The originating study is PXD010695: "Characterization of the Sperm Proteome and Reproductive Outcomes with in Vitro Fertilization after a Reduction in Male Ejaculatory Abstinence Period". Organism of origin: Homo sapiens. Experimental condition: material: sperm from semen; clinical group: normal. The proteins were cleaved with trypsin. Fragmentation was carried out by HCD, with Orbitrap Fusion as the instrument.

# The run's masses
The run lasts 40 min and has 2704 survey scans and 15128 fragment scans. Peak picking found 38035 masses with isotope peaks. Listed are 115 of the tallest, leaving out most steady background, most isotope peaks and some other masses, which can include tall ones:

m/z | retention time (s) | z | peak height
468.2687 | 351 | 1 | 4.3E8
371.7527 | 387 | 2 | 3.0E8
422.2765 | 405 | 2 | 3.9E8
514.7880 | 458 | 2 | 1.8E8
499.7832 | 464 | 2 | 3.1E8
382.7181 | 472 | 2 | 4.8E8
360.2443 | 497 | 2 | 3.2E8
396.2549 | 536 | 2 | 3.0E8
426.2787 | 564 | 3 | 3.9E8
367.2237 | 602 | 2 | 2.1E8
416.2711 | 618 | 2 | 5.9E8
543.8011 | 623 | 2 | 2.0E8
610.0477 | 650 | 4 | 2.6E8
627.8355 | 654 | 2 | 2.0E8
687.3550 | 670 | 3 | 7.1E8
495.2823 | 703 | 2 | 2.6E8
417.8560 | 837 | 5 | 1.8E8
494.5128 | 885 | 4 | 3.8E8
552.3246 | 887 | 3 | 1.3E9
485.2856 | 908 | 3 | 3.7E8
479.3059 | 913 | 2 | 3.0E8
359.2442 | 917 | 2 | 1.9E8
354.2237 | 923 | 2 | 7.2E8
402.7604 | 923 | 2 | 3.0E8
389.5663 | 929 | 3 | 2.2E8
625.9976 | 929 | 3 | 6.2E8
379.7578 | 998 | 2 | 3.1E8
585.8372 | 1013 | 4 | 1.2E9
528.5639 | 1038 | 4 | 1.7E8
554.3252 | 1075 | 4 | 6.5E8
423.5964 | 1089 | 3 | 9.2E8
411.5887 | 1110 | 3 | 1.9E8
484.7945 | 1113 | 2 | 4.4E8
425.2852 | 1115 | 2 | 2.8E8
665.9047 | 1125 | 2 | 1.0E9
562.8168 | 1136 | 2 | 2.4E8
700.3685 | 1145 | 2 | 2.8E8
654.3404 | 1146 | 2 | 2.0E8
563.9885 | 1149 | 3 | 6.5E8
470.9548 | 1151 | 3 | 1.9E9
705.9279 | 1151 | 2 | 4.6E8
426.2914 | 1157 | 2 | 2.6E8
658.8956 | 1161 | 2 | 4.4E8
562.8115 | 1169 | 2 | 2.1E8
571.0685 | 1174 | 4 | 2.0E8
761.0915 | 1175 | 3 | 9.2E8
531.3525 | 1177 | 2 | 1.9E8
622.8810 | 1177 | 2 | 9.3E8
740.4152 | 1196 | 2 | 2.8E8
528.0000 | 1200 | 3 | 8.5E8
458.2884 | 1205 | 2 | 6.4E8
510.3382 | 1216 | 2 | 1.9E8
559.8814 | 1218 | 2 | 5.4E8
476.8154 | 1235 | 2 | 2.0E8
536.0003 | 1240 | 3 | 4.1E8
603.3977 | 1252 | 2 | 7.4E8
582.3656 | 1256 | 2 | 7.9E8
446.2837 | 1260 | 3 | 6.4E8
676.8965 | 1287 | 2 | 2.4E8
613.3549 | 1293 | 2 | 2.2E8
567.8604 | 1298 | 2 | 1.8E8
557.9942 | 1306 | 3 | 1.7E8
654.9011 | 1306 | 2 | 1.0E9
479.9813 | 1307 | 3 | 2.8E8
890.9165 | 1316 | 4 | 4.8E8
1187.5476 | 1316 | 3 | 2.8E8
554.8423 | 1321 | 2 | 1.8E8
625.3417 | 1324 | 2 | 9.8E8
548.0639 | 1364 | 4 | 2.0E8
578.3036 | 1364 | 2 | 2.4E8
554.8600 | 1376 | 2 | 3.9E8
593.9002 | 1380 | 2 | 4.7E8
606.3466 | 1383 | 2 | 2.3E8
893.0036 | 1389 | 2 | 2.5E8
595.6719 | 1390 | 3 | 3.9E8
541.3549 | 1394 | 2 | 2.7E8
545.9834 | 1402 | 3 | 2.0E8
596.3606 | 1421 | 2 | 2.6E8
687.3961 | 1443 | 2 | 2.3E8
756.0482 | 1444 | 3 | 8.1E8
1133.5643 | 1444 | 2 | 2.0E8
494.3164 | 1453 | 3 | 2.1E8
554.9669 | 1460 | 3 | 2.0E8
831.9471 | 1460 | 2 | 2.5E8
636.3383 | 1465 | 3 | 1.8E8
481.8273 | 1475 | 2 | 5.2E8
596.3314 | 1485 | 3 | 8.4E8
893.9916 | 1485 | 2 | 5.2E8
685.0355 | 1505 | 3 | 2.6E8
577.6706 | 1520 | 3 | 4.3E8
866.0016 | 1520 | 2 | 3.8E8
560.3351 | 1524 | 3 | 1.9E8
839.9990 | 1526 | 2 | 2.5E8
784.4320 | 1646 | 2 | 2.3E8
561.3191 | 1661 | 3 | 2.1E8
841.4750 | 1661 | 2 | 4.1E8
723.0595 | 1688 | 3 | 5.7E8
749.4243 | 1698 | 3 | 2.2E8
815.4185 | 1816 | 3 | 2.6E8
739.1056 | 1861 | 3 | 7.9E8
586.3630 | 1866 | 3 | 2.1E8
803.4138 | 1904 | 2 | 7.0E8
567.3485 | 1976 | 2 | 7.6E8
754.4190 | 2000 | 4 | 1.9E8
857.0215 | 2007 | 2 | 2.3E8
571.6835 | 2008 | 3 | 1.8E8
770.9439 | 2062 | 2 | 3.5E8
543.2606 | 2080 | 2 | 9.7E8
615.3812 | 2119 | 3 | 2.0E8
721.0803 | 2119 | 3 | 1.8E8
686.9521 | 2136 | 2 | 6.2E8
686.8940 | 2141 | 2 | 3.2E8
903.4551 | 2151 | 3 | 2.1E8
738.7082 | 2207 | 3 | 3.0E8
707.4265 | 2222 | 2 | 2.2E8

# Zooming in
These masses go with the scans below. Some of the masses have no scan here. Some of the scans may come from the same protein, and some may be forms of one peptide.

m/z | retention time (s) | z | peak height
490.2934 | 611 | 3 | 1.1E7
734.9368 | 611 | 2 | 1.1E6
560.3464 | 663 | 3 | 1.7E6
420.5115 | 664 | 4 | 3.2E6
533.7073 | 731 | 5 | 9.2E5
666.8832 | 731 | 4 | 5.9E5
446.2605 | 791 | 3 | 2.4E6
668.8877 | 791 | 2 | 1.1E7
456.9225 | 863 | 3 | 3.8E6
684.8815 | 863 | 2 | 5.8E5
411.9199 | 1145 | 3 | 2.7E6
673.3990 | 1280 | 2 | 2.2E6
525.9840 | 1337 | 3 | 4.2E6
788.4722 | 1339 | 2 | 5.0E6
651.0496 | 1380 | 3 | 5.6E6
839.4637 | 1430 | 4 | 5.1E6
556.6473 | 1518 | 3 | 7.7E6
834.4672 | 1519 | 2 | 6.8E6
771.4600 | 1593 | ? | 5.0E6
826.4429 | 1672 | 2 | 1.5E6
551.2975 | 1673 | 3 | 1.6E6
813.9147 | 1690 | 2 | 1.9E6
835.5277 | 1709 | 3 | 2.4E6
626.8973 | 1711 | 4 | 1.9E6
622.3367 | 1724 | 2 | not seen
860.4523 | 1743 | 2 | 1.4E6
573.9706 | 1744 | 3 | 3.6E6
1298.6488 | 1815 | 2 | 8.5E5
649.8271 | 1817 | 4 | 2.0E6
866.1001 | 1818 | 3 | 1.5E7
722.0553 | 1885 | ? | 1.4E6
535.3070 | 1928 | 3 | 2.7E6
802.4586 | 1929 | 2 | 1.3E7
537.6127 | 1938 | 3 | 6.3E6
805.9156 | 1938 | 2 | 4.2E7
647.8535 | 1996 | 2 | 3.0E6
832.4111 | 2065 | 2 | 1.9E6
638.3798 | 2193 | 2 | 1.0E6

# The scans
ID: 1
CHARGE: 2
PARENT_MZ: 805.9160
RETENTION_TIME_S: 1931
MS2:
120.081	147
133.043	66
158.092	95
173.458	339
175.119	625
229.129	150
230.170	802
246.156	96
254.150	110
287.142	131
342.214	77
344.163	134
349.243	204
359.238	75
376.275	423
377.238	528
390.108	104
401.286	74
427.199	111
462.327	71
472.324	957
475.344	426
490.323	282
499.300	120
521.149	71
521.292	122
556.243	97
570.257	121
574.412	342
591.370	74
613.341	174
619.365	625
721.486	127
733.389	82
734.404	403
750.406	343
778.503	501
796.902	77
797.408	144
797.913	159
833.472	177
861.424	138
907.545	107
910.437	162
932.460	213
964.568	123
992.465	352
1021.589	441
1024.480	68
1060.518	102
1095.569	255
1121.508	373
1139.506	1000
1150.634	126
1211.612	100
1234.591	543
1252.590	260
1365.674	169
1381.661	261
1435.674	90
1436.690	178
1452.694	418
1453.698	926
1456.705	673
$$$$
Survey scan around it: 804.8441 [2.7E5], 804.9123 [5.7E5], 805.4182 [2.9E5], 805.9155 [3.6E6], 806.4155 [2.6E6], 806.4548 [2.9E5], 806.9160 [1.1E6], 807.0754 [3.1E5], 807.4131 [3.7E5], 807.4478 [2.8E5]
Candidates:
1. [+229.1629]-FLEMC[+57.0215]NDLLAR	0.99
Source protein: Heat shock 70 kDa protein 4 (HSPA4, P34932)
What each peak is: b7 = 1139.51; y4 = 472.32; intact tag = 230.17; b3 = 619.37; y1 = 175.12; y10 = 1234.59; b1 = 377.24; y9 = 1121.51; y8 = 992.47; b4 = 750.41; b2 = 490.32; b8 = 1252.59; a1 = 349.24; b9 = 1365.67; b5 = 910.44; p-NH3++ iso1 = 797.91; y2-NH3 = 229.13; imm F = 120.08; p-NH3++ = 797.41; y7 = 861.42; C[+57.0215]ND internal = 390.11; y2 = 246.16; y1-NH3 = 158.09; y3-NH3 = 342.21; y3 = 359.24; a3 = 591.37; a2 = 462.33; MC[+57.0215]ND internal = 521.15; b6 = 1024.48; imm C(cam) = 133.04

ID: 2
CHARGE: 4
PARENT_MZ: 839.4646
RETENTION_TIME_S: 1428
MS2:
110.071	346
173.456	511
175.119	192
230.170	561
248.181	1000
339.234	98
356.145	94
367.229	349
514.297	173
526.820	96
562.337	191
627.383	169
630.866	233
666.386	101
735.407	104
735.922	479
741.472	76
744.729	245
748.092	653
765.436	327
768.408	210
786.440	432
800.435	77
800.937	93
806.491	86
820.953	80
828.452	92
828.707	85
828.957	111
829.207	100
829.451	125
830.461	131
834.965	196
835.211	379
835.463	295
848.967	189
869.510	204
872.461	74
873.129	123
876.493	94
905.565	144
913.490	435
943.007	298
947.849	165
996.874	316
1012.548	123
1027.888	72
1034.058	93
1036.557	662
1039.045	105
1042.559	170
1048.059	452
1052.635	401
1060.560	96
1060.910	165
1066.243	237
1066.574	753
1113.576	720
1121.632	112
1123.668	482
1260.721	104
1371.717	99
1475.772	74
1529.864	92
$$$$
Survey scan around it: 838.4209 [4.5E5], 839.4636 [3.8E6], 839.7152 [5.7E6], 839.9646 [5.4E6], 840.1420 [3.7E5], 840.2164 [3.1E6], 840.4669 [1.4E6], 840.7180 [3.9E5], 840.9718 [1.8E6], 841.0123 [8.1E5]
Candidates: no reliable match

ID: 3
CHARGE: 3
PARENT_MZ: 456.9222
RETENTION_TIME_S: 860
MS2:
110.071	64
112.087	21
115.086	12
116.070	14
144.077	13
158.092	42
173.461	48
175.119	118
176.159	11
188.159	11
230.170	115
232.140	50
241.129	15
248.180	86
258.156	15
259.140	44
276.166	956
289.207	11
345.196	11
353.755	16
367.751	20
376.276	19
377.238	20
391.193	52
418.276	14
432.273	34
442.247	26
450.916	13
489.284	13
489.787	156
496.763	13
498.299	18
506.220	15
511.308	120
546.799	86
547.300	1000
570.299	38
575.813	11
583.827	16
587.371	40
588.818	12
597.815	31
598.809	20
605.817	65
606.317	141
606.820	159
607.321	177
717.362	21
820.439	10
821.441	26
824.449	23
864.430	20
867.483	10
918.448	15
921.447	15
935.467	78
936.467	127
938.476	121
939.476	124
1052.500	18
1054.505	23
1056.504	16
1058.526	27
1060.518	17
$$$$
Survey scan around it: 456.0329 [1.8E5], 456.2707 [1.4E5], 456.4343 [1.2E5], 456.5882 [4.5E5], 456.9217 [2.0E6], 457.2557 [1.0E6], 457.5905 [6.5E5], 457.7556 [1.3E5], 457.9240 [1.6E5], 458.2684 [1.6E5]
Candidates:
1. [+229.1629]-FK[+229.1629]EDDTR	0.99
Source protein: Cytoplasmic dynein 2 heavy chain 1 (DYNC2H1, Q8NCM8)
What each peak is: b5++ = 547.30; y2 = 276.17; b4++ = 489.79; y1 = 175.12; intact tag = 230.17; y3 = 391.19; y2-NH3 = 259.14; y1-NH3 = 158.09; b3++ = 432.27; imm R-NH3 = 112.09; K[+229.1629]EDD internal = 717.36; b1 = 377.24; b2++ = 367.75; y4 = 506.22; y2-H2O = 258.16; y6++ = 496.76; p-H2O+++ = 450.92; b6-H2O++ = 588.82

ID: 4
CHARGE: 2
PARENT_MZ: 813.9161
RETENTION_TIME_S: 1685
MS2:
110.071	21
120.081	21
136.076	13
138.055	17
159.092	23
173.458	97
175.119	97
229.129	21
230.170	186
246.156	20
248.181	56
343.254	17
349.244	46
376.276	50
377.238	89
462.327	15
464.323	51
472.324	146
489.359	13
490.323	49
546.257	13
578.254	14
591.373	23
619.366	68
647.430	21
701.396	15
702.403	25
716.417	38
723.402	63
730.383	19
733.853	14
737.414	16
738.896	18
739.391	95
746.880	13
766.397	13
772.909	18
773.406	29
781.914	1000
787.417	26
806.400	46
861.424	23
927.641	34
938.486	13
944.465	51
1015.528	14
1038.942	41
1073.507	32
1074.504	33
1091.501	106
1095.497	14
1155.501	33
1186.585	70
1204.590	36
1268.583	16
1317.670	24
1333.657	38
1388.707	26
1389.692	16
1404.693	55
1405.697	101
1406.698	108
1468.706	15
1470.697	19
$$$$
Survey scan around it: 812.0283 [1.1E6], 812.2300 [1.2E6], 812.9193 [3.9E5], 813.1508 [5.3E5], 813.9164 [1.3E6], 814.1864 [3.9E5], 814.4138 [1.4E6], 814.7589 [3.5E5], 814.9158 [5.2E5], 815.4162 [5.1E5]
Against scan 1, the neutral mass is about 16.00 Da heavier. The peaks in common include that scan's b1, b2, b3, y1, y2, y4 and y7. Moved by the same mass: that scan's b4 to 766.40, b7 to 1155.50, b8 to 1268.58.
Candidates:
1. [+229.1629]-FLEM[+15.9949]C[+57.0215]NDLLAR	0.99
Source protein: Heat shock 70 kDa protein 4 (HSPA4, P34932)
What each peak is: p-CH4SO++ = 781.91; intact tag = 230.17; y4 = 472.32; b7-CH4SO = 1091.50; y1 = 175.12; b1 = 377.24; y10-CH4SO = 1186.59; b3 = 619.37; y8-CH4SO = 944.47; b2 = 490.32; a1 = 349.24; b8-CH4SO = 1204.59; y9-CH4SO iso1 = 1074.50; b7 = 1155.50; y9-CH4SO = 1073.51; b10-CH4SO = 1388.71; b4-CH4SO = 702.40; b9-CH4SO = 1317.67; y7 = 861.42; a3 = 591.37; imm F = 120.08; y2-NH3 = 229.13; y2 = 246.16; b8 = 1268.58; a2 = 462.33; y6 = 701.40; b4 = 766.40

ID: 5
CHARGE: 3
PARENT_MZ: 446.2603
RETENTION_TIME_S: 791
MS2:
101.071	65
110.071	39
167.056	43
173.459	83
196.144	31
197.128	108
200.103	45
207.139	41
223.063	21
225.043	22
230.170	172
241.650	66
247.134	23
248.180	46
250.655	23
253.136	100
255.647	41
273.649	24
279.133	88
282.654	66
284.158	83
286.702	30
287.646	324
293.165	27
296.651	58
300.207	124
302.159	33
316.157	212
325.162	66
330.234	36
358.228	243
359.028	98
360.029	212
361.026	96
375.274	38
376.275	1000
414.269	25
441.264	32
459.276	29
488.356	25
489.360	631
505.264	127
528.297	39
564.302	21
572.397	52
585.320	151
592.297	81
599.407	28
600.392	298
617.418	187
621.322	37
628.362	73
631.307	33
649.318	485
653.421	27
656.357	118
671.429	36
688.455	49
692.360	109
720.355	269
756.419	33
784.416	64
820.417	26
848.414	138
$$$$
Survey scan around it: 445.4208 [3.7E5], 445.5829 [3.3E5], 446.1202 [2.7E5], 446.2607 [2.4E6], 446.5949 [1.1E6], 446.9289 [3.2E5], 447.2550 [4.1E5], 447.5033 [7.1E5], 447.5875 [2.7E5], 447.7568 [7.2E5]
Candidates:
1. [+229.1629]-QM[+15.9949]SGAQIK[+229.1629]	0.99
Source protein: Poly(rC)-binding protein 1 (PCBP1, Q15365) (or a close relative)
What each peak is: y1 = 376.28; y2 = 489.36; b4 = 649.32; y3-NH3 = 600.39; b5 = 720.36; b1 = 358.23; y3 = 617.42; intact tag = 230.17; b4-CH4SO = 585.32; b6 = 848.41; b2 = 505.26; b5-CH4SO = 656.36; a5 = 692.36; b3 = 592.30; imm Q = 101.07; b6-CH4SO = 784.42; y4 = 688.46; AQ internal = 200.10; b3-CH4SO = 528.30; a4 = 621.32; a1 = 330.23; y4-NH3 = 671.43; b4-H2O = 631.31; b2-CH4SO = 441.26; y3-H2O = 599.41; a6 = 820.42; a3 = 564.30

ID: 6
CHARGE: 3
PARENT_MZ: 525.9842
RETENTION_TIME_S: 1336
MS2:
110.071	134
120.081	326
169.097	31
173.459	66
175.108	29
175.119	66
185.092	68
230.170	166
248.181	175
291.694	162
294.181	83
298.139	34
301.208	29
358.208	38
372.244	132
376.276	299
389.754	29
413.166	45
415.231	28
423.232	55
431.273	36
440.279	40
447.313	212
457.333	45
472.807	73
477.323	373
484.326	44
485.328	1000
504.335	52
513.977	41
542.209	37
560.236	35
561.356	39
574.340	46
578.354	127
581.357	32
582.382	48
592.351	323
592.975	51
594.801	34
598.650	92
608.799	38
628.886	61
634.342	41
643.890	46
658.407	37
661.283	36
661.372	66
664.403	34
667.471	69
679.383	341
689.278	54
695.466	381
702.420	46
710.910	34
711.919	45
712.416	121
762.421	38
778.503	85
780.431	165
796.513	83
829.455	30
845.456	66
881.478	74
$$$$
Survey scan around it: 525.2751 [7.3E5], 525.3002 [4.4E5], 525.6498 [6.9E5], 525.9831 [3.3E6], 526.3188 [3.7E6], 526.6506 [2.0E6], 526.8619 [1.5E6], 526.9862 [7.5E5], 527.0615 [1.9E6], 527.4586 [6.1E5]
Candidates:
1. [+229.1629]-AALPLTTSDTK[+229.1629]	0.99
Source protein: E3 ubiquitin-protein ligase HUWE1 (HUWE1, Q7Z6Z7)
What each peak is: b3 = 485.33; b5 = 695.47; y2 = 477.32; y4 = 679.38; y3 = 592.35; y1 = 376.28; intact tag = 230.17; y5 = 780.43; b2 = 372.24; b6-H2O = 778.50; b6 = 796.51; y6 = 881.48; a5 = 667.47; y4-H2O = 661.37; b4 = 582.38; y3-H2O = 574.34; a3 = 457.33; y5-H2O = 762.42; b1 = 301.21

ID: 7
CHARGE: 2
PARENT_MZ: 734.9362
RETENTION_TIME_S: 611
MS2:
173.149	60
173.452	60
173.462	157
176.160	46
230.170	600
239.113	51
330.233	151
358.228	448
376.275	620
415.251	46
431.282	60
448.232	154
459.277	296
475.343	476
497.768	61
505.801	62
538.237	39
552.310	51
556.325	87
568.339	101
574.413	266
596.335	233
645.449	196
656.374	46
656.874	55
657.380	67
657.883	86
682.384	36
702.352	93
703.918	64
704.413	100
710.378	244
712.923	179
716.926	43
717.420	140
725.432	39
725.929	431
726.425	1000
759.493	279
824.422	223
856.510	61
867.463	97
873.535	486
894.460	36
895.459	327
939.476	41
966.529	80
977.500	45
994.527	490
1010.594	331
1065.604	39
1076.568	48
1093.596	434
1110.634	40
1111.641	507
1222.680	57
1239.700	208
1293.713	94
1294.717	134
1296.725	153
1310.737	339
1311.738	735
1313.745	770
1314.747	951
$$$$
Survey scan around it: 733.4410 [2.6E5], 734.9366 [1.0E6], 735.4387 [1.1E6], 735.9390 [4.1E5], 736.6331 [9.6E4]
Candidates:
1. [+229.1629]-QTHNNAVVK[+229.1629]	0.99
Source protein: Hexokinase-1 (HK1, P19367)
What each peak is: p-NH3++ = 726.43; y1 = 376.28; intact tag = 230.17; y8 = 1111.64; b7 = 994.53; y6 = 873.54; y2 = 475.34; b1 = 358.23; b8 = 1093.60; p-H2O++ = 725.93; y7 = 1010.59; b6 = 895.46; b2 = 459.28; y5 = 759.49; y3 = 574.41; b4 = 710.38; b3 = 596.34; b5 = 824.42; y4 = 645.45; b6++ = 448.23; a1 = 330.23; a3 = 568.34; a6 = 867.46; y8++ = 556.33; a7 = 966.53; y7++ = 505.80; b7++ = 497.77; y6-NH3 = 856.51; a2 = 431.28; TH internal = 239.11; b8-NH3 = 1076.57; b7-NH3 = 977.50; a8 = 1065.60; a4 = 682.38

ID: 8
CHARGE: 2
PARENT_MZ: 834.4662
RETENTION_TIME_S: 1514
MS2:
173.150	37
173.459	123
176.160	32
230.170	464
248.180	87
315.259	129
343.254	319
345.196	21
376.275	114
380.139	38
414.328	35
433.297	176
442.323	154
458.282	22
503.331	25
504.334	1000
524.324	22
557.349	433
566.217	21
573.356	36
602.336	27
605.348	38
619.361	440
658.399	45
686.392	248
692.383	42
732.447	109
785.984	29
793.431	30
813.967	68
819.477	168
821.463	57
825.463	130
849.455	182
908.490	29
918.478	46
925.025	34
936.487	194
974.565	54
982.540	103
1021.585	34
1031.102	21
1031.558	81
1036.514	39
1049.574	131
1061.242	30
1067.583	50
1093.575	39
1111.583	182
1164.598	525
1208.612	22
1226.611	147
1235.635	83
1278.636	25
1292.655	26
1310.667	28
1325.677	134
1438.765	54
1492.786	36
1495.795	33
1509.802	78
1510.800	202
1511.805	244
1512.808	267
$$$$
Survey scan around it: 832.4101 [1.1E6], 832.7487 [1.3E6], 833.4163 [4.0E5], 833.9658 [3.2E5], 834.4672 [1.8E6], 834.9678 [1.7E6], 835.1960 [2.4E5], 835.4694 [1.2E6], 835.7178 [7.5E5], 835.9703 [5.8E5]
Candidates:
1. [+229.1629]-LVDEYSLN[+0.9840]AGK[+229.1629]	0.99
Source protein: Hexokinase-1 (HK1, P19367)
What each peak is: y3 = 504.33; b8 = 1164.60; intact tag = 230.17; y4 = 619.36; b3 = 557.35; b1 = 343.25; b4 = 686.39; b6 = 936.49; y8 = 1111.58; b5 = 849.46; y2 = 433.30; y6 = 819.48; b2 = 442.32; y9 = 1226.61; y10 = 1325.68; b7 = 1049.57; p-H2O++ = 825.46; a1 = 315.26; y1 = 376.28; y5 = 732.45; y7 = 982.54; b9 = 1235.64; b7-H2O = 1031.56; a5 = 821.46; b6-H2O = 918.48; a4 = 658.40; y8-H2O = 1093.58; a2 = 414.33; a6 = 908.49; y4-NH3 = 602.34; b10 = 1292.66

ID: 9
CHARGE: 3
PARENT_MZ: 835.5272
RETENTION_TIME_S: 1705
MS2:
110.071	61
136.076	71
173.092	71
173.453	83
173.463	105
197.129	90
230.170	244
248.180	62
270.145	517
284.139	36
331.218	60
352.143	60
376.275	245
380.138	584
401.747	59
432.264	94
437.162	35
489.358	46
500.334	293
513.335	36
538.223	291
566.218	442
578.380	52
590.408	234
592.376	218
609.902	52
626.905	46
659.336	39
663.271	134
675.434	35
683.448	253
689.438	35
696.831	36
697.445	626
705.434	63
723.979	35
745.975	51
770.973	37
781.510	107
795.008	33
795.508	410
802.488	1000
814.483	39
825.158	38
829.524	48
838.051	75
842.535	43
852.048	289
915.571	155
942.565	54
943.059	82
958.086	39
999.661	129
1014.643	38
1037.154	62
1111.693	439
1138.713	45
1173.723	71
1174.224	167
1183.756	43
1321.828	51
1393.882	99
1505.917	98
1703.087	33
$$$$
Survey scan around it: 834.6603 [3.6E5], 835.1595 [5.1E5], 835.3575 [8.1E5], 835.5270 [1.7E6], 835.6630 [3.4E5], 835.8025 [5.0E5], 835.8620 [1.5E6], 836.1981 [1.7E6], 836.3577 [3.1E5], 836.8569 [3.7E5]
Candidates:
1. [+229.1629]-TTPLK[+229.1629]PSPLPVIPDTIK[+229.1629]	0.99
Source protein: E3 ubiquitin-protein ligase HUWE1 (HUWE1, Q7Z6Z7)
What each peak is: y5 = 802.49; b9++ = 697.45; y8 = 1111.69; b11++ = 795.51; b5++ = 500.33; b12++ = 852.05; y1 = 376.28; intact tag = 230.17; y3 = 590.41; b7++ = 592.38; y6 = 915.57; b5 = 999.66; b9 = 1393.88; y12 = 1505.92; b2 = 432.26; PV internal = 197.13; y4 = 705.43; y15++ = 1037.15; b1 = 331.22; y5++ = 401.75; b10++ = 745.98; y10 = 1321.83; p-H2O+++ = 829.52; y2 = 489.36; b7 = 1183.76; b14++ = 958.09; y7 = 1014.64; b12 = 1703.09

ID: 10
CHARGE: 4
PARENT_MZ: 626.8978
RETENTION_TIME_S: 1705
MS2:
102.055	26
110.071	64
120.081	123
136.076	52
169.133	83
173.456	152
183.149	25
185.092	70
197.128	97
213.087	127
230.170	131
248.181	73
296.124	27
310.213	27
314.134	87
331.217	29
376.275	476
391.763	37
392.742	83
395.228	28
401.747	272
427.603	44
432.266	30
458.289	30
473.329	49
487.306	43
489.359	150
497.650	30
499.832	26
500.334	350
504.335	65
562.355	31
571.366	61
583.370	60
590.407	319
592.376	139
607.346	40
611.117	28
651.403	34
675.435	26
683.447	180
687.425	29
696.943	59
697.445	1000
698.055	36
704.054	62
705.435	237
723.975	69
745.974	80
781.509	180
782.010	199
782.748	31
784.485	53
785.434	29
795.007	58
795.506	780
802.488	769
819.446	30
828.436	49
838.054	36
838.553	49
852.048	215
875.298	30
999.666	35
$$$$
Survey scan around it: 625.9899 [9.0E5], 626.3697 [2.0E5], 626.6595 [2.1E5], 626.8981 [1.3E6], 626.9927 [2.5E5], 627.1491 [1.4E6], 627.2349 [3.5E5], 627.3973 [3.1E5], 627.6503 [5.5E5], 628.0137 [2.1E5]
The same neutral mass as scan 9, in a different charge state and at about the same time. Shared peaks include scan 9's b11++, b12++, y1, y2, y3, y4, y5 and y5++.
Candidates:
1. [+229.1629]-TTPLK[+229.1629]PSPLPVIPDTIK[+229.1629]	0.99
Source protein: E3 ubiquitin-protein ligase HUWE1 (HUWE1, Q7Z6Z7)
What each peak is: b9++ = 697.45; b11++ = 795.51; y5 = 802.49; y1 = 376.28; b5++ = 500.33; y3 = 590.41; y5++ = 401.75; y4 = 705.44; b12++ = 852.05; y2 = 489.36; b7++ = 592.38; intact tag = 230.17; PD internal = 213.09; PV internal = 197.13; PDT internal = 314.13; y5-H2O++ = 392.74; PV-CO internal = 169.13; b10++ = 745.97; PS internal = 185.09; b7-H2O++ = 583.37; b5 = 999.67; b2 = 432.27; y6++ = 458.29; b1 = 331.22; y4-H2O = 687.43; PSPL internal = 395.23; PDT-H2O internal = 296.12; LPV internal = 310.21

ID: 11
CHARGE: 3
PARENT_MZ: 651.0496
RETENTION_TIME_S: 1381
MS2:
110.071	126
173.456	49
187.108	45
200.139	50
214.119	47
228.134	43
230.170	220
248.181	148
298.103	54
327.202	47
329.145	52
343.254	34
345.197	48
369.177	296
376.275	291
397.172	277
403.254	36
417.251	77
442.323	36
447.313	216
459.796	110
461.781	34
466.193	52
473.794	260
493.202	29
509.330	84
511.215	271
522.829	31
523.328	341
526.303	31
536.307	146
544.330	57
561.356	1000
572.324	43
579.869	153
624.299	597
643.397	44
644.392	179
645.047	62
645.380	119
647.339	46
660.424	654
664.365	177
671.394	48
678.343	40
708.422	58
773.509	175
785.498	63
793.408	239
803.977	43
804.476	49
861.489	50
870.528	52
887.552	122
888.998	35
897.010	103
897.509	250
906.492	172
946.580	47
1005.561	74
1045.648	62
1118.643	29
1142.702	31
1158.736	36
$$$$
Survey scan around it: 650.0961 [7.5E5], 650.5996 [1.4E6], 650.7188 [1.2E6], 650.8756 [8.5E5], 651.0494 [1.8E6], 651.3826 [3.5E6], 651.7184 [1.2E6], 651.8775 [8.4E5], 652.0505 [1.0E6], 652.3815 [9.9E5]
Candidates:
1. [+229.1629]-DK[+229.1629]MLVIEQC[+57.0215]K[+229.1629]	0.99
Source protein: T-complex protein 1 subunit epsilon (CCT5, P48643)
What each peak is: b5++ = 523.33; y1 = 376.28; b4++ = 473.79; y4 = 793.41; intact tag = 230.17; b7++ = 644.39; y3 = 664.37; y5 = 906.49; b6++ = 579.87; y2 = 536.31; p-NH3+++ = 645.38; b3++ = 417.25; y6 = 1005.56; p-H2O+++ = 645.05; b5 = 1045.65; b8++ = 708.42; y9++ iso1 = 804.48; b1 = 345.20; b4 = 946.58; y3-NH3 = 647.34; y9++ = 803.98; b6 = 1158.74; y7 = 1118.64

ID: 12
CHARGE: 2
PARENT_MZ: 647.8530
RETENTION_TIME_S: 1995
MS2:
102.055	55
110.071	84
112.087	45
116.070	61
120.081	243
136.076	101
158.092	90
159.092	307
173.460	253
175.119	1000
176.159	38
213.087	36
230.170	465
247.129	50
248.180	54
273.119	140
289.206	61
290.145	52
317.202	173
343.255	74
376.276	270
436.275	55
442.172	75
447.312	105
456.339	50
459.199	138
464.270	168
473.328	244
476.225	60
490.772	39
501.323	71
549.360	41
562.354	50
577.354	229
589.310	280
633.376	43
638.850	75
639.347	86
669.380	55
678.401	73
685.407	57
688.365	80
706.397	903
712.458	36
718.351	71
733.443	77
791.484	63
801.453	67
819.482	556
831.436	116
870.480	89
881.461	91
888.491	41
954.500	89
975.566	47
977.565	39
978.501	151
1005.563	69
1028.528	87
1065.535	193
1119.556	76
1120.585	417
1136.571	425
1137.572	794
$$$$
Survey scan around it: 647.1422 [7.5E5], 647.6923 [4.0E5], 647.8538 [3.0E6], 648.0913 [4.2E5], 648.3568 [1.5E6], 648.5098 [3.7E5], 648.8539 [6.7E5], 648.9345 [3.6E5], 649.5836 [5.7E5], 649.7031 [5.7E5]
Candidates:
1. [+229.1629]-SFLEIWDR	0.99
Source protein: Retinol dehydrogenase 16 (RDH16, O75452)
What each peak is: y1 = 175.12; b4 = 706.40; b5 = 819.48; intact tag = 230.17; b7 = 1120.59; imm W = 159.09; y4 = 589.31; imm F = 120.08; b3 = 577.35; b1 = 317.20; b2 = 464.27; y7 = 978.50; y2-NH3 = 273.12; y3-NH3 = 459.20; y6 = 831.44; y1-NH3 = 158.09; p-H2O++ iso1 = 639.35; p-H2O++ = 638.85; a4 = 678.40; y5 = 718.35; b6 = 1005.56; a5 = 791.48; a1 = 289.21; y3 = 476.23; a2 = 436.28; imm E = 102.06; y2 = 290.15; imm R-NH3 = 112.09; a3 = 549.36; a6 = 977.57

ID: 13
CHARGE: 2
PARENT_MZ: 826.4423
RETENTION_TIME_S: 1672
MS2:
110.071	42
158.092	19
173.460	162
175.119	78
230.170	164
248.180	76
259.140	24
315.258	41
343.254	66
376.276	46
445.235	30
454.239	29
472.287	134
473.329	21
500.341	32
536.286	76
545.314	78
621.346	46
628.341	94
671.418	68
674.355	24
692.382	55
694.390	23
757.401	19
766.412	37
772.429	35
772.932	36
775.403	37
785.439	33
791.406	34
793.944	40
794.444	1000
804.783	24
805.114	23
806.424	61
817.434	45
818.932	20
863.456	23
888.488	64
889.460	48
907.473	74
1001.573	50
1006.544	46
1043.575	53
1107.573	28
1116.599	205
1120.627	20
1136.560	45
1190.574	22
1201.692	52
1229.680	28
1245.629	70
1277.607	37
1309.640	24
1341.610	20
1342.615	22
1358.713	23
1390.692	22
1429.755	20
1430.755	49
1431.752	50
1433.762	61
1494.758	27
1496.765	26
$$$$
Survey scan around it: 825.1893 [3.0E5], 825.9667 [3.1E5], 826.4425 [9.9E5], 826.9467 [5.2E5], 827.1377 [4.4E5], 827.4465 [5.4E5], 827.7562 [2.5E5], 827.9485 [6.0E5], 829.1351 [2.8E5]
Candidates:
1. [+229.1629]-LSDETLIDIM[+15.9949]TR	0.99
Source protein: Hexokinase-1 (HK1, P19367)
What each peak is: p-CH4SO++ = 794.44; b8 = 1116.60; intact tag = 230.17; y4-CH4SO = 472.29; y1 = 175.12; b3 = 545.31; y4 = 536.29; y11-CH4SO = 1245.63; b1 = 343.25; b6 = 888.49; y9-CH4SO = 1043.58; a9 = 1201.69; b7 = 1001.57; p-H2O++ = 817.43; a1 = 315.26; b5 = 775.40; y9 = 1107.57; b9 = 1229.68; b4 = 674.36; y11 = 1309.64; y2-NH3 = 259.14; b10-H2O = 1358.71; b5-H2O = 757.40; y1-NH3 = 158.09

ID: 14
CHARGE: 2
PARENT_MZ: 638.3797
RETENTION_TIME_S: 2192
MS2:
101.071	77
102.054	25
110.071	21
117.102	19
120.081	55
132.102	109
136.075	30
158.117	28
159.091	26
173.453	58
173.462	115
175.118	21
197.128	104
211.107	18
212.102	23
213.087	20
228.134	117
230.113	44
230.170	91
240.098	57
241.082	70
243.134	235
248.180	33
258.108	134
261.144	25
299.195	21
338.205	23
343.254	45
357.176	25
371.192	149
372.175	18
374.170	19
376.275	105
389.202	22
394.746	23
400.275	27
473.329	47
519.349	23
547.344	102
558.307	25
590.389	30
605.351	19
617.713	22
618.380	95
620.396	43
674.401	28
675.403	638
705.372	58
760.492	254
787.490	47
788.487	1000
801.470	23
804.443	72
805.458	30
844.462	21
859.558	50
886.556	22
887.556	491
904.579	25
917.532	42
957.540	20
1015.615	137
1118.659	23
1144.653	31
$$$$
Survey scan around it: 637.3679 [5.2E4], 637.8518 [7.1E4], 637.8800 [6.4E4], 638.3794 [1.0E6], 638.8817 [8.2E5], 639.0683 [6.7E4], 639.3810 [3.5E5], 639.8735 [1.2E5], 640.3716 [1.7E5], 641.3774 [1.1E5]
Candidates:
1. [+229.1629]-LGFAGLVQEI	0.99
Source protein: T-complex protein 1 subunit epsilon (CCT5, P48643)
What each peak is: b6 = 788.49; b5 = 675.40; b7 = 887.56; a6 = 760.49; y2-H2O = 243.13; y3-H2O = 371.19; b8 = 1015.62; QE internal = 258.11; VQ internal = 228.13; y1 = 132.10; b3 = 547.34; b4 = 618.38; intact tag = 230.17; imm Q = 101.07; QE-H2O internal = 240.10; imm F = 120.08; a7 = 859.56; b1 = 343.25; QE-CO internal = 230.11; b9 = 1144.65; a4 = 590.39; b2 = 400.28; imm E = 102.05; y2 = 261.14; VQE internal = 357.18; a3 = 519.35; y3 = 389.20; y3-NH3 = 372.18

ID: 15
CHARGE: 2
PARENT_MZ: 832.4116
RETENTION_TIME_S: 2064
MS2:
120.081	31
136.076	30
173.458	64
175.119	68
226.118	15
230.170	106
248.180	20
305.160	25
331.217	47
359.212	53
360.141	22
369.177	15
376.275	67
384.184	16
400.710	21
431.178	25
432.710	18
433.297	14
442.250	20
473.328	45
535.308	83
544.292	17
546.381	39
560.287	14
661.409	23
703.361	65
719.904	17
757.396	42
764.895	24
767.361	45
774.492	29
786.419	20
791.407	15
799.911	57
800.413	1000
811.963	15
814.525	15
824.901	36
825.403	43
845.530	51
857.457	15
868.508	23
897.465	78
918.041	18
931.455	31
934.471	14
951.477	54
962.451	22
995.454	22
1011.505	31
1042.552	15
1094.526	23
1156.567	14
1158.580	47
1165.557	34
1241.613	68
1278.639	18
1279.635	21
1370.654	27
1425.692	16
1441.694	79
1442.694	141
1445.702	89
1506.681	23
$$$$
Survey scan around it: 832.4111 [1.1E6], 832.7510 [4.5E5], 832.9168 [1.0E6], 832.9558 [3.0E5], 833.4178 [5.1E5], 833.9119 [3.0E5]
Candidates:
1. [+229.1629]-EM[+15.9949]FNPMYALFR	0.99
Source protein: E3 ubiquitin-protein ligase HUWE1 (HUWE1, Q7Z6Z7)
What each peak is: y6 = 800.41; intact tag = 230.17; y7 = 897.47; y1 = 175.12; y10-CH4SO = 1241.61; b4-CH4SO = 703.36; b1 = 359.21; y9 = 1158.58; a1 = 331.22; b4 = 767.36; b8-CH4SO = 1165.56; b6-CH4SO = 931.46; y8 = 1011.51; imm F = 120.08; imm Y = 136.08; y2-NH3 = 305.16; b7-CH4SO = 1094.53; b6 = 995.45; y6++ = 400.71; b9-CH4SO iso1 = 1279.64; b2-CH4SO = 442.25; b9-CH4SO = 1278.64

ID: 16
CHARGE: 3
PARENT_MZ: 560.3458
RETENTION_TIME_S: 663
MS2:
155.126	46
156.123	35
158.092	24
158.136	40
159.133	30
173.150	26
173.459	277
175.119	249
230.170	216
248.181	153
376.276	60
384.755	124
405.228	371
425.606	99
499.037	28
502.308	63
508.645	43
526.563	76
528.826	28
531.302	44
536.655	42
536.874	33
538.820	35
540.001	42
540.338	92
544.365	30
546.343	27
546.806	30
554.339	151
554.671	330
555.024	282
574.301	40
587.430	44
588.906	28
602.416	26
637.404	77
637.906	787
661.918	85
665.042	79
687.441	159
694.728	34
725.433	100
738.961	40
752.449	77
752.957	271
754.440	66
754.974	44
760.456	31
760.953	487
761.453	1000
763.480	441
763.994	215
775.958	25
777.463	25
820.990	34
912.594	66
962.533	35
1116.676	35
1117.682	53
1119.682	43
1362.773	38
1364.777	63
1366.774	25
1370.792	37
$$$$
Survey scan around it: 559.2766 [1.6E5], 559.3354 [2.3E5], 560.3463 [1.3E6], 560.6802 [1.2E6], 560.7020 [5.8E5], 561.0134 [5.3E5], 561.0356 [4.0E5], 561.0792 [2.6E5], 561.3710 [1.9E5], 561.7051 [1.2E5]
Candidates:
1. [+229.1629]-K[+229.1629]K[+229.1629]QSDVMR	0.95
Source protein: Large ribosomal subunit protein eL15 (RPL15, P61313)
What each peak is: b5++ = 637.91; y3 = 405.23; p-NH3+++ = 554.67; b7++ = 752.96; y1 = 175.12; intact tag = 230.17; b6++ = 687.44; p-H2O+++ = 554.34; b1 = 587.43; b3++ = 536.87; y7++ = 546.81; y1-NH3 = 158.09

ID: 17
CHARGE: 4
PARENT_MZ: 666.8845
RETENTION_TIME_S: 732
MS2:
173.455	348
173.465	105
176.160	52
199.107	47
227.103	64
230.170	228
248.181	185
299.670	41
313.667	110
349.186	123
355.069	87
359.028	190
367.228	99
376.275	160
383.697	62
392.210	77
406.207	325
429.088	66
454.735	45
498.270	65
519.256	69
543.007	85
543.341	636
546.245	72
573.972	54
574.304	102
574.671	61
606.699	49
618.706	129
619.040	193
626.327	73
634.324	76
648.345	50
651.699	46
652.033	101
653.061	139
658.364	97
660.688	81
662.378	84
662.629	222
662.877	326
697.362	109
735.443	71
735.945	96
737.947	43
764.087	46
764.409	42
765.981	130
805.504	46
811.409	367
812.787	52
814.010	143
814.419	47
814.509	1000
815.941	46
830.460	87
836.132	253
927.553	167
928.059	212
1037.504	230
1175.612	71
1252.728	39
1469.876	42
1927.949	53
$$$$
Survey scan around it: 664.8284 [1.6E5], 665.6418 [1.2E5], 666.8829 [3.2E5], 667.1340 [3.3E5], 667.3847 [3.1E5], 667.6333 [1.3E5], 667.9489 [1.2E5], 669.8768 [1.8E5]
Candidates:
1. [+229.1629]-HMQANPEPPK[+229.1629]K[+229.1629]NNDK[+229.1629]	0.99
Source protein: Ras suppressor protein 1 (RSU1, Q15404)
What each peak is: y8++ = 814.51; y8+++ = 543.34; b5 = 811.41; p-NH3++++ iso1 = 662.88; b5++ = 406.21; b7 = 1037.50; intact tag = 230.17; p-NH3++++ = 662.63; y10++ iso1 = 928.06; y10+++ iso1 = 619.04; y10++ = 927.55; y1 = 376.28; y7++ = 765.98; y10+++ = 618.71; b4++ = 349.19; b3++ = 313.67; b4 = 697.36; b1 = 367.23; p-H2O++++ = 662.38; b3 = 626.33; b7++ = 519.26; b2 = 498.27; PE internal = 227.10; PE-CO internal = 199.11; y8-H2O++ = 805.50; b6++ = 454.74

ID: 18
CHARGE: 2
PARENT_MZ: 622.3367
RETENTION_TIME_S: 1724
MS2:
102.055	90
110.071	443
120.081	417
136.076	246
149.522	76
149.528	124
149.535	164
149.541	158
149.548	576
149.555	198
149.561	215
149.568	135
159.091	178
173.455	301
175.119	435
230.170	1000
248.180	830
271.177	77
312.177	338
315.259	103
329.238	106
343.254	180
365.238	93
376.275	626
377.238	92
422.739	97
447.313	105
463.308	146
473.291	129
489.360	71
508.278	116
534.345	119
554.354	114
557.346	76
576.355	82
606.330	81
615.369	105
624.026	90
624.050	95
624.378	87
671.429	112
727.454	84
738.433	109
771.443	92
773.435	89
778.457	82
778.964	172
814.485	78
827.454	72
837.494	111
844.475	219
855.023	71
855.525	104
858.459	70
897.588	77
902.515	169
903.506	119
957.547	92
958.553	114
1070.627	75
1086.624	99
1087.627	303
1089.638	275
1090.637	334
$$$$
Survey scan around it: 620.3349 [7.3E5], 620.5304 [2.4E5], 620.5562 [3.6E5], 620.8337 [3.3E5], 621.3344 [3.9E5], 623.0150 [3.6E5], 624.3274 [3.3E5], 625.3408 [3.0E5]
Candidates: none found

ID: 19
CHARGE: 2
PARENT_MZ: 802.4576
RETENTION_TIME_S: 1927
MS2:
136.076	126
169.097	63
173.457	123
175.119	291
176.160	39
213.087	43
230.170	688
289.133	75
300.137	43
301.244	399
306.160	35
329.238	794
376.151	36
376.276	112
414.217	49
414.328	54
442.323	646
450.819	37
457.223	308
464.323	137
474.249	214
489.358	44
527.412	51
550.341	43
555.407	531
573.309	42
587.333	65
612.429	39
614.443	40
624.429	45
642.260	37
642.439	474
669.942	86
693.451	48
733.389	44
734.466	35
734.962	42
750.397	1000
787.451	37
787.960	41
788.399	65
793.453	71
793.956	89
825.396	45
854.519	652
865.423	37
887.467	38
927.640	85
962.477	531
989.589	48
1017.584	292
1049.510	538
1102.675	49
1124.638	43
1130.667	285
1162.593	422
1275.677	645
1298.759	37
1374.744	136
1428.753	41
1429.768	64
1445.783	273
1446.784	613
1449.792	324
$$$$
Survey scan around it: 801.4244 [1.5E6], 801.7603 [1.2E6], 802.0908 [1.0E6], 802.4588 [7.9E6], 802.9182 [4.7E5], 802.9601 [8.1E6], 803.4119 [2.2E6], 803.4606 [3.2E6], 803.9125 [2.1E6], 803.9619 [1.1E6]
Candidates:
1. [+229.1629]-VLLSPDYLPAMR	0.99
Source protein: E3 ubiquitin-protein ligase HUWE1 (HUWE1, Q7Z6Z7)
What each peak is: y6 = 750.40; b1 = 329.24; intact tag = 230.17; b6 = 854.52; b2 = 442.32; y11 = 1275.68; y9 = 1049.51; b3 = 555.41; y8 = 962.48; b4 = 642.44; y10 = 1162.59; a1 = 301.24; y4-NH3 = 457.22; b7 = 1017.58; y1 = 175.12; b8 = 1130.67; y4 = 474.25; imm Y = 136.08; p-H2O++ iso1 = 793.96; y2-NH3 = 289.13; p-H2O++ = 793.45; y5 = 587.33; PA internal = 169.10; a2 = 414.33; a3 = 527.41; a8 = 1102.68; a7 = 989.59; b4-H2O = 624.43; PD internal = 213.09; PAM internal = 300.14; a4 = 614.44; y7 = 865.42; b10 = 1298.76; PDY internal = 376.15; y2 = 306.16

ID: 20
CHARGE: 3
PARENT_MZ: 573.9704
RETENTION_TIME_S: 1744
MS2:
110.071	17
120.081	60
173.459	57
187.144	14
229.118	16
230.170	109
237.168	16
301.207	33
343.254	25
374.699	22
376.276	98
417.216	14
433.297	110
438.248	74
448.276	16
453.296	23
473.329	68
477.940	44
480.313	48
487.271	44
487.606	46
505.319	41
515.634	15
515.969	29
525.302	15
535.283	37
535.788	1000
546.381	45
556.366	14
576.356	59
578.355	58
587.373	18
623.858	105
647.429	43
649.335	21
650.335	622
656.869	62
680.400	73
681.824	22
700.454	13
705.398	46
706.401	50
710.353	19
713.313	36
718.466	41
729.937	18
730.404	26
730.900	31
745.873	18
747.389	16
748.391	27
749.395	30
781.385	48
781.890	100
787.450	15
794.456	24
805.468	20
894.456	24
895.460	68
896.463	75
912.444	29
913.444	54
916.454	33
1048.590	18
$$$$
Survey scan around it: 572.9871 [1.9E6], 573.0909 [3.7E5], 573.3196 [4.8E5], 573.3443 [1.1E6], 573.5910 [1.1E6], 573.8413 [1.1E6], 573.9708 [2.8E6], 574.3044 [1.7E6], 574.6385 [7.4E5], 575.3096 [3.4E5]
Candidates:
1. [+229.1629]-AFSDPFVEAEK[+229.1629] with a sodium ion in place of a proton (+21.982 Da); the site is not settled	0.90
Source protein: Heat shock 70 kDa protein 4 (HSPA4, P34932)
What each peak is: y7++ = 535.79; b4 = 650.34; intact tag = 230.17; y1 = 376.28; imm F = 120.08; y3 = 576.36; y2 = 505.32; b1 = 301.21; b6 = 894.46; y10++ = 710.35; b2 = 448.28; b5 = 747.39

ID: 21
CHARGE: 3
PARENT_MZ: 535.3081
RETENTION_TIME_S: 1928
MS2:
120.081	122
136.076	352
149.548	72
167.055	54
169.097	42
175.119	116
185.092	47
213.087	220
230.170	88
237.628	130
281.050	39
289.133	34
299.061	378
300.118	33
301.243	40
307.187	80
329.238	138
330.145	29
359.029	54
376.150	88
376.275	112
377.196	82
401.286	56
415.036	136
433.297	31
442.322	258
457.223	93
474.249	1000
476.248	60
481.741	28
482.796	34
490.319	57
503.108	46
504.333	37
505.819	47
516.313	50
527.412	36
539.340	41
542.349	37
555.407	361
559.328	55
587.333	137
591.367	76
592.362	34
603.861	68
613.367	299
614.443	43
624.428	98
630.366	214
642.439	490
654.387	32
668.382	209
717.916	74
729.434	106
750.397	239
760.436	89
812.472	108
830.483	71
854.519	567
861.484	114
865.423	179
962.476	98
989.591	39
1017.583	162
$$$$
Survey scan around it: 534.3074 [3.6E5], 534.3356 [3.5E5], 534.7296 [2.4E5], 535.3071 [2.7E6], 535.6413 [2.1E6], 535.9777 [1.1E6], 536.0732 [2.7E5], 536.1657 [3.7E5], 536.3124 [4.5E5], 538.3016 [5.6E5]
Same neutral mass as scan 19, at another charge and at about the same time. Shared peaks include that scan's b6, b7, y1, y4, y5, y6, y7 and y8.
Candidates:
1. [+229.1629]-VLLSPDYLPAMR	0.99
Source protein: E3 ubiquitin-protein ligase HUWE1 (HUWE1, Q7Z6Z7)
What each peak is: y4 = 474.25; b6 = 854.52; b4 = 642.44; b3 = 555.41; imm Y = 136.08; b2 = 442.32; y6 = 750.40; PD internal = 213.09; y7 = 865.42; b7 = 1017.58; b1 = 329.24; y5 = 587.33; y4++ = 237.63; y1 = 175.12; b4-H2O = 624.43; y8 = 962.48; y4-NH3 = 457.22; PDY internal = 376.15; intact tag = 230.17; y3 = 377.20; SP internal = 185.09; a4 = 614.44; PA internal = 169.10; a1 = 301.24; a7 = 989.59; a3 = 527.41; y2-NH3 = 289.13; SPD internal = 300.12; y8++ = 481.74

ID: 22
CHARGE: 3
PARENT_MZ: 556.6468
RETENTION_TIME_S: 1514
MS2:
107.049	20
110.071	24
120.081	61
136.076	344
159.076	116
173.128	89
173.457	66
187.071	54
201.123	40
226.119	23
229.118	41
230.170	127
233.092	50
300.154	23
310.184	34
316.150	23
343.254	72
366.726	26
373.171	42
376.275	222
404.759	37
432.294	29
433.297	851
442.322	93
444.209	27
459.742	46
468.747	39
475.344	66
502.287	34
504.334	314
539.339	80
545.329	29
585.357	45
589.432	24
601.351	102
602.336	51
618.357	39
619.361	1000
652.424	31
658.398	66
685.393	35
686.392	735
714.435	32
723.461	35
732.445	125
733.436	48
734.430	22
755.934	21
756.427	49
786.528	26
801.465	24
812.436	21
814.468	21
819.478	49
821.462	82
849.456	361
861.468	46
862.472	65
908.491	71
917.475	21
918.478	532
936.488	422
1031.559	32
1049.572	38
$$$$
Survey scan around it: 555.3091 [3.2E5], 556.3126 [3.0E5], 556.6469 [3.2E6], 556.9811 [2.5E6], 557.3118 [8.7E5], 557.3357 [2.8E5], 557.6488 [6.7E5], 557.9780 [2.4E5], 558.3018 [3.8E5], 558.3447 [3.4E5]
The same neutral mass as scan 8, in a different charge state and at about the same time. Shared peaks include scan 8's b6, b7, y1, y2, y3, y4, y5 and y6.
Candidates:
1. [+229.1629]-LVDEYSLN[+0.9840]AGK[+229.1629]	0.99
Source protein: Hexokinase-1 (HK1, P19367)
What each peak is: y4 = 619.36; y2 = 433.30; b4 = 686.39; b6-H2O = 918.48; b6 = 936.49; b5 = 849.46; imm Y = 136.08; y3 = 504.33; y1 = 376.28; intact tag = 230.17; y5 = 732.45; N[+0.9840]A-CO internal = 159.08; y4-H2O = 601.35; b2 = 442.32; SL-CO internal = 173.13; a5 = 821.46; b3-H2O = 539.34; b1 = 343.25; a6 = 908.49; a4 = 658.40; N[+0.9840]A internal = 187.07; y4-NH3 = 602.34; y6 = 819.48; LN[+0.9840] internal = 229.12; SL internal = 201.12; b7 = 1049.57; y4++ = 310.18; b7-H2O = 1031.56; y5++ = 366.73; y6-H2O = 801.47; SLN[+0.9840] internal = 316.15; LN[+0.9840]A internal = 300.15

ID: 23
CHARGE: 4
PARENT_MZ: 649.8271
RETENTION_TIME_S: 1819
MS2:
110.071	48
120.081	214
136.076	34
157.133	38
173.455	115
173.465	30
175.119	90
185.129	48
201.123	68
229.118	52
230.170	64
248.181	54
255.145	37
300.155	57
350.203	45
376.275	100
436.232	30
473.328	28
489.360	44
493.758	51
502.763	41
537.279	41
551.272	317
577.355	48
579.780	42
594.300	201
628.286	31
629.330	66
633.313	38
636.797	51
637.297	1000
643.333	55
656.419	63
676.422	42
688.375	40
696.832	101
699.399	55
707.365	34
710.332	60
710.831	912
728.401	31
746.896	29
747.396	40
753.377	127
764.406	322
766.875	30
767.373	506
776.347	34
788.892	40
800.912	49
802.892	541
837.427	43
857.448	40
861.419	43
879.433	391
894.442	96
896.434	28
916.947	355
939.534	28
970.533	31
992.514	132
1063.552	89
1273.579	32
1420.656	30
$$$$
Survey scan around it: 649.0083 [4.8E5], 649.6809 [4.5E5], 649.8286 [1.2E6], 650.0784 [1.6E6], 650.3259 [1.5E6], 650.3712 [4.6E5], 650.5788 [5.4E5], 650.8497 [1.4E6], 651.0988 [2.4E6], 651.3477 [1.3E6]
Candidates:
1. [+229.1629]-RTPDGTEN[+0.9840]GDFLALDLGGTNFR	0.98
Source protein: Hexokinase-1 (HK1, P19367)
What each peak is: b10++ = 637.30; b11++ = 710.83; b13++ = 802.89; b12++ = 767.37; y8 = 879.43; b15++ = 916.95; y7 = 764.41; b8++ = 551.27; imm F = 120.08; y5 = 594.30; y9 = 992.51; y1 = 175.12; y10 = 1063.55; LD-CO internal = 201.12; intact tag = 230.17; ALD internal = 300.16; b4 = 699.40; LD internal = 229.12; b7++ = 493.76; LA internal = 185.13; b4++ = 350.20; y8-H2O = 861.42; b9++ = 579.78; y4 = 537.28; LA-CO internal = 157.13; y6-H2O = 633.31; b10 = 1273.58; b10-H2O++ = 628.29; y3 = 436.23; b11 = 1420.66

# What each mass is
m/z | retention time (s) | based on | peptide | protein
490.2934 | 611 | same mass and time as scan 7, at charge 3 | [+229.1629]-QTHNNAVVK[+229.1629] | HK1
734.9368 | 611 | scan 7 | [+229.1629]-QTHNNAVVK[+229.1629] | HK1
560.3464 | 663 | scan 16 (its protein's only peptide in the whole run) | [+229.1629]-K[+229.1629]K[+229.1629]QSDVMR | RPL15 (rests on one peptide)
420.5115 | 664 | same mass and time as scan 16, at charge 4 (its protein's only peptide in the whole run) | [+229.1629]-K[+229.1629]K[+229.1629]QSDVMR | RPL15 (rests on one peptide)
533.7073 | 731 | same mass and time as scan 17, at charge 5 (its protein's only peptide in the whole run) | [+229.1629]-HMQANPEPPK[+229.1629]K[+229.1629]NNDK[+229.1629] | RSU1 (rests on one peptide)
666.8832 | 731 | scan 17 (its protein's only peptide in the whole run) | [+229.1629]-HMQANPEPPK[+229.1629]K[+229.1629]NNDK[+229.1629] | RSU1 (rests on one peptide)
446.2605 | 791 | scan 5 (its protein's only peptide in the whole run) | [+229.1629]-QM[+15.9949]SGAQIK[+229.1629] | PCBP1 (or a close relative) (rests on one peptide)
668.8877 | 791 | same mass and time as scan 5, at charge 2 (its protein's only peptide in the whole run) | [+229.1629]-QM[+15.9949]SGAQIK[+229.1629] | PCBP1 (or a close relative) (rests on one peptide)
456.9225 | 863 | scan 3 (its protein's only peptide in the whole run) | [+229.1629]-FK[+229.1629]EDDTR | DYNC2H1 (rests on one peptide)
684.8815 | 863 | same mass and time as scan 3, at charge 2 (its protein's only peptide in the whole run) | [+229.1629]-FK[+229.1629]EDDTR | DYNC2H1 (rests on one peptide)
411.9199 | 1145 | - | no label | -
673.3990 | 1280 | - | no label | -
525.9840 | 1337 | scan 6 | [+229.1629]-AALPLTTSDTK[+229.1629] | HUWE1
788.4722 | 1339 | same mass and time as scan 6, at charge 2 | [+229.1629]-AALPLTTSDTK[+229.1629] | HUWE1
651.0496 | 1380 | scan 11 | [+229.1629]-DK[+229.1629]MLVIEQC[+57.0215]K[+229.1629] | CCT5
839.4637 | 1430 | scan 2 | no label | -
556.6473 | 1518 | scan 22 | [+229.1629]-LVDEYSLN[+0.9840]AGK[+229.1629] | HK1
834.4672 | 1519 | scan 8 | [+229.1629]-LVDEYSLN[+0.9840]AGK[+229.1629] | HK1
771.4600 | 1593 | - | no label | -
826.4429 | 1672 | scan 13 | [+229.1629]-LSDETLIDIM[+15.9949]TR | HK1
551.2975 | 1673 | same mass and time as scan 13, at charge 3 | [+229.1629]-LSDETLIDIM[+15.9949]TR | HK1
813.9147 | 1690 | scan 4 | [+229.1629]-FLEM[+15.9949]C[+57.0215]NDLLAR | HSPA4
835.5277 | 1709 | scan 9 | [+229.1629]-TTPLK[+229.1629]PSPLPVIPDTIK[+229.1629] | HUWE1
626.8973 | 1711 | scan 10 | [+229.1629]-TTPLK[+229.1629]PSPLPVIPDTIK[+229.1629] | HUWE1
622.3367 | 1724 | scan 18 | no label | -
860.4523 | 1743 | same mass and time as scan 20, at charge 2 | [+229.1629]-AFSDPFVEAEK[+229.1629] and a sodium ion in place of a proton (+21.982 Da), position not fixed by the fragments | HSPA4
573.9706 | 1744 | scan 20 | [+229.1629]-AFSDPFVEAEK[+229.1629] with a sodium ion in place of a proton (+21.982 Da) (unlocalised) | HSPA4
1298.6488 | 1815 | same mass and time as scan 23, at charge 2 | [+229.1629]-RTPDGTEN[+0.9840]GDFLALDLGGTNFR | HK1
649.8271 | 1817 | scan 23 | [+229.1629]-RTPDGTEN[+0.9840]GDFLALDLGGTNFR | HK1
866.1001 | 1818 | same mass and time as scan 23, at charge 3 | [+229.1629]-RTPDGTEN[+0.9840]GDFLALDLGGTNFR | HK1
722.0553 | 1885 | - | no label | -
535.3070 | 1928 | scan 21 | [+229.1629]-VLLSPDYLPAMR | HUWE1
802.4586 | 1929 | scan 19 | [+229.1629]-VLLSPDYLPAMR | HUWE1
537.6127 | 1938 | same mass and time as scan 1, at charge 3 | [+229.1629]-FLEMC[+57.0215]NDLLAR | HSPA4
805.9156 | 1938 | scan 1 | [+229.1629]-FLEMC[+57.0215]NDLLAR | HSPA4
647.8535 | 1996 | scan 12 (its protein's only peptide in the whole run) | [+229.1629]-SFLEIWDR | RDH16 (rests on one peptide)
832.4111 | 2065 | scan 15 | [+229.1629]-EM[+15.9949]FNPMYALFR | HUWE1
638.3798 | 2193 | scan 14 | [+229.1629]-LGFAGLVQEI | CCT5

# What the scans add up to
- Scans 1, 4 and 20: 2 peptides of Heat shock 70 kDa protein 4 (HSPA4, P34932). These scans cover residues 74-84 and 306-316 of its 840 residues.
- Scans 6, 9, 10, 15, 19 and 21: 4 peptides of E3 ubiquitin-protein ligase HUWE1 (HUWE1, Q7Z6Z7). These scans cover residues 633-644, 1498-1508, 1927-1943 and 4072-4082 of its 4374 residues.
- Scans 7, 8, 13, 22 and 23: 4 peptides of Hexokinase-1 (HK1, P19367). These scans cover residues 31-42, 502-510, 518-539 and 728-738 of its 917 residues.
- Scans 11 and 14: 2 peptides of T-complex protein 1 subunit epsilon (CCT5, P48643). These scans cover residues 353-362 and 369-378 of its 541 residues.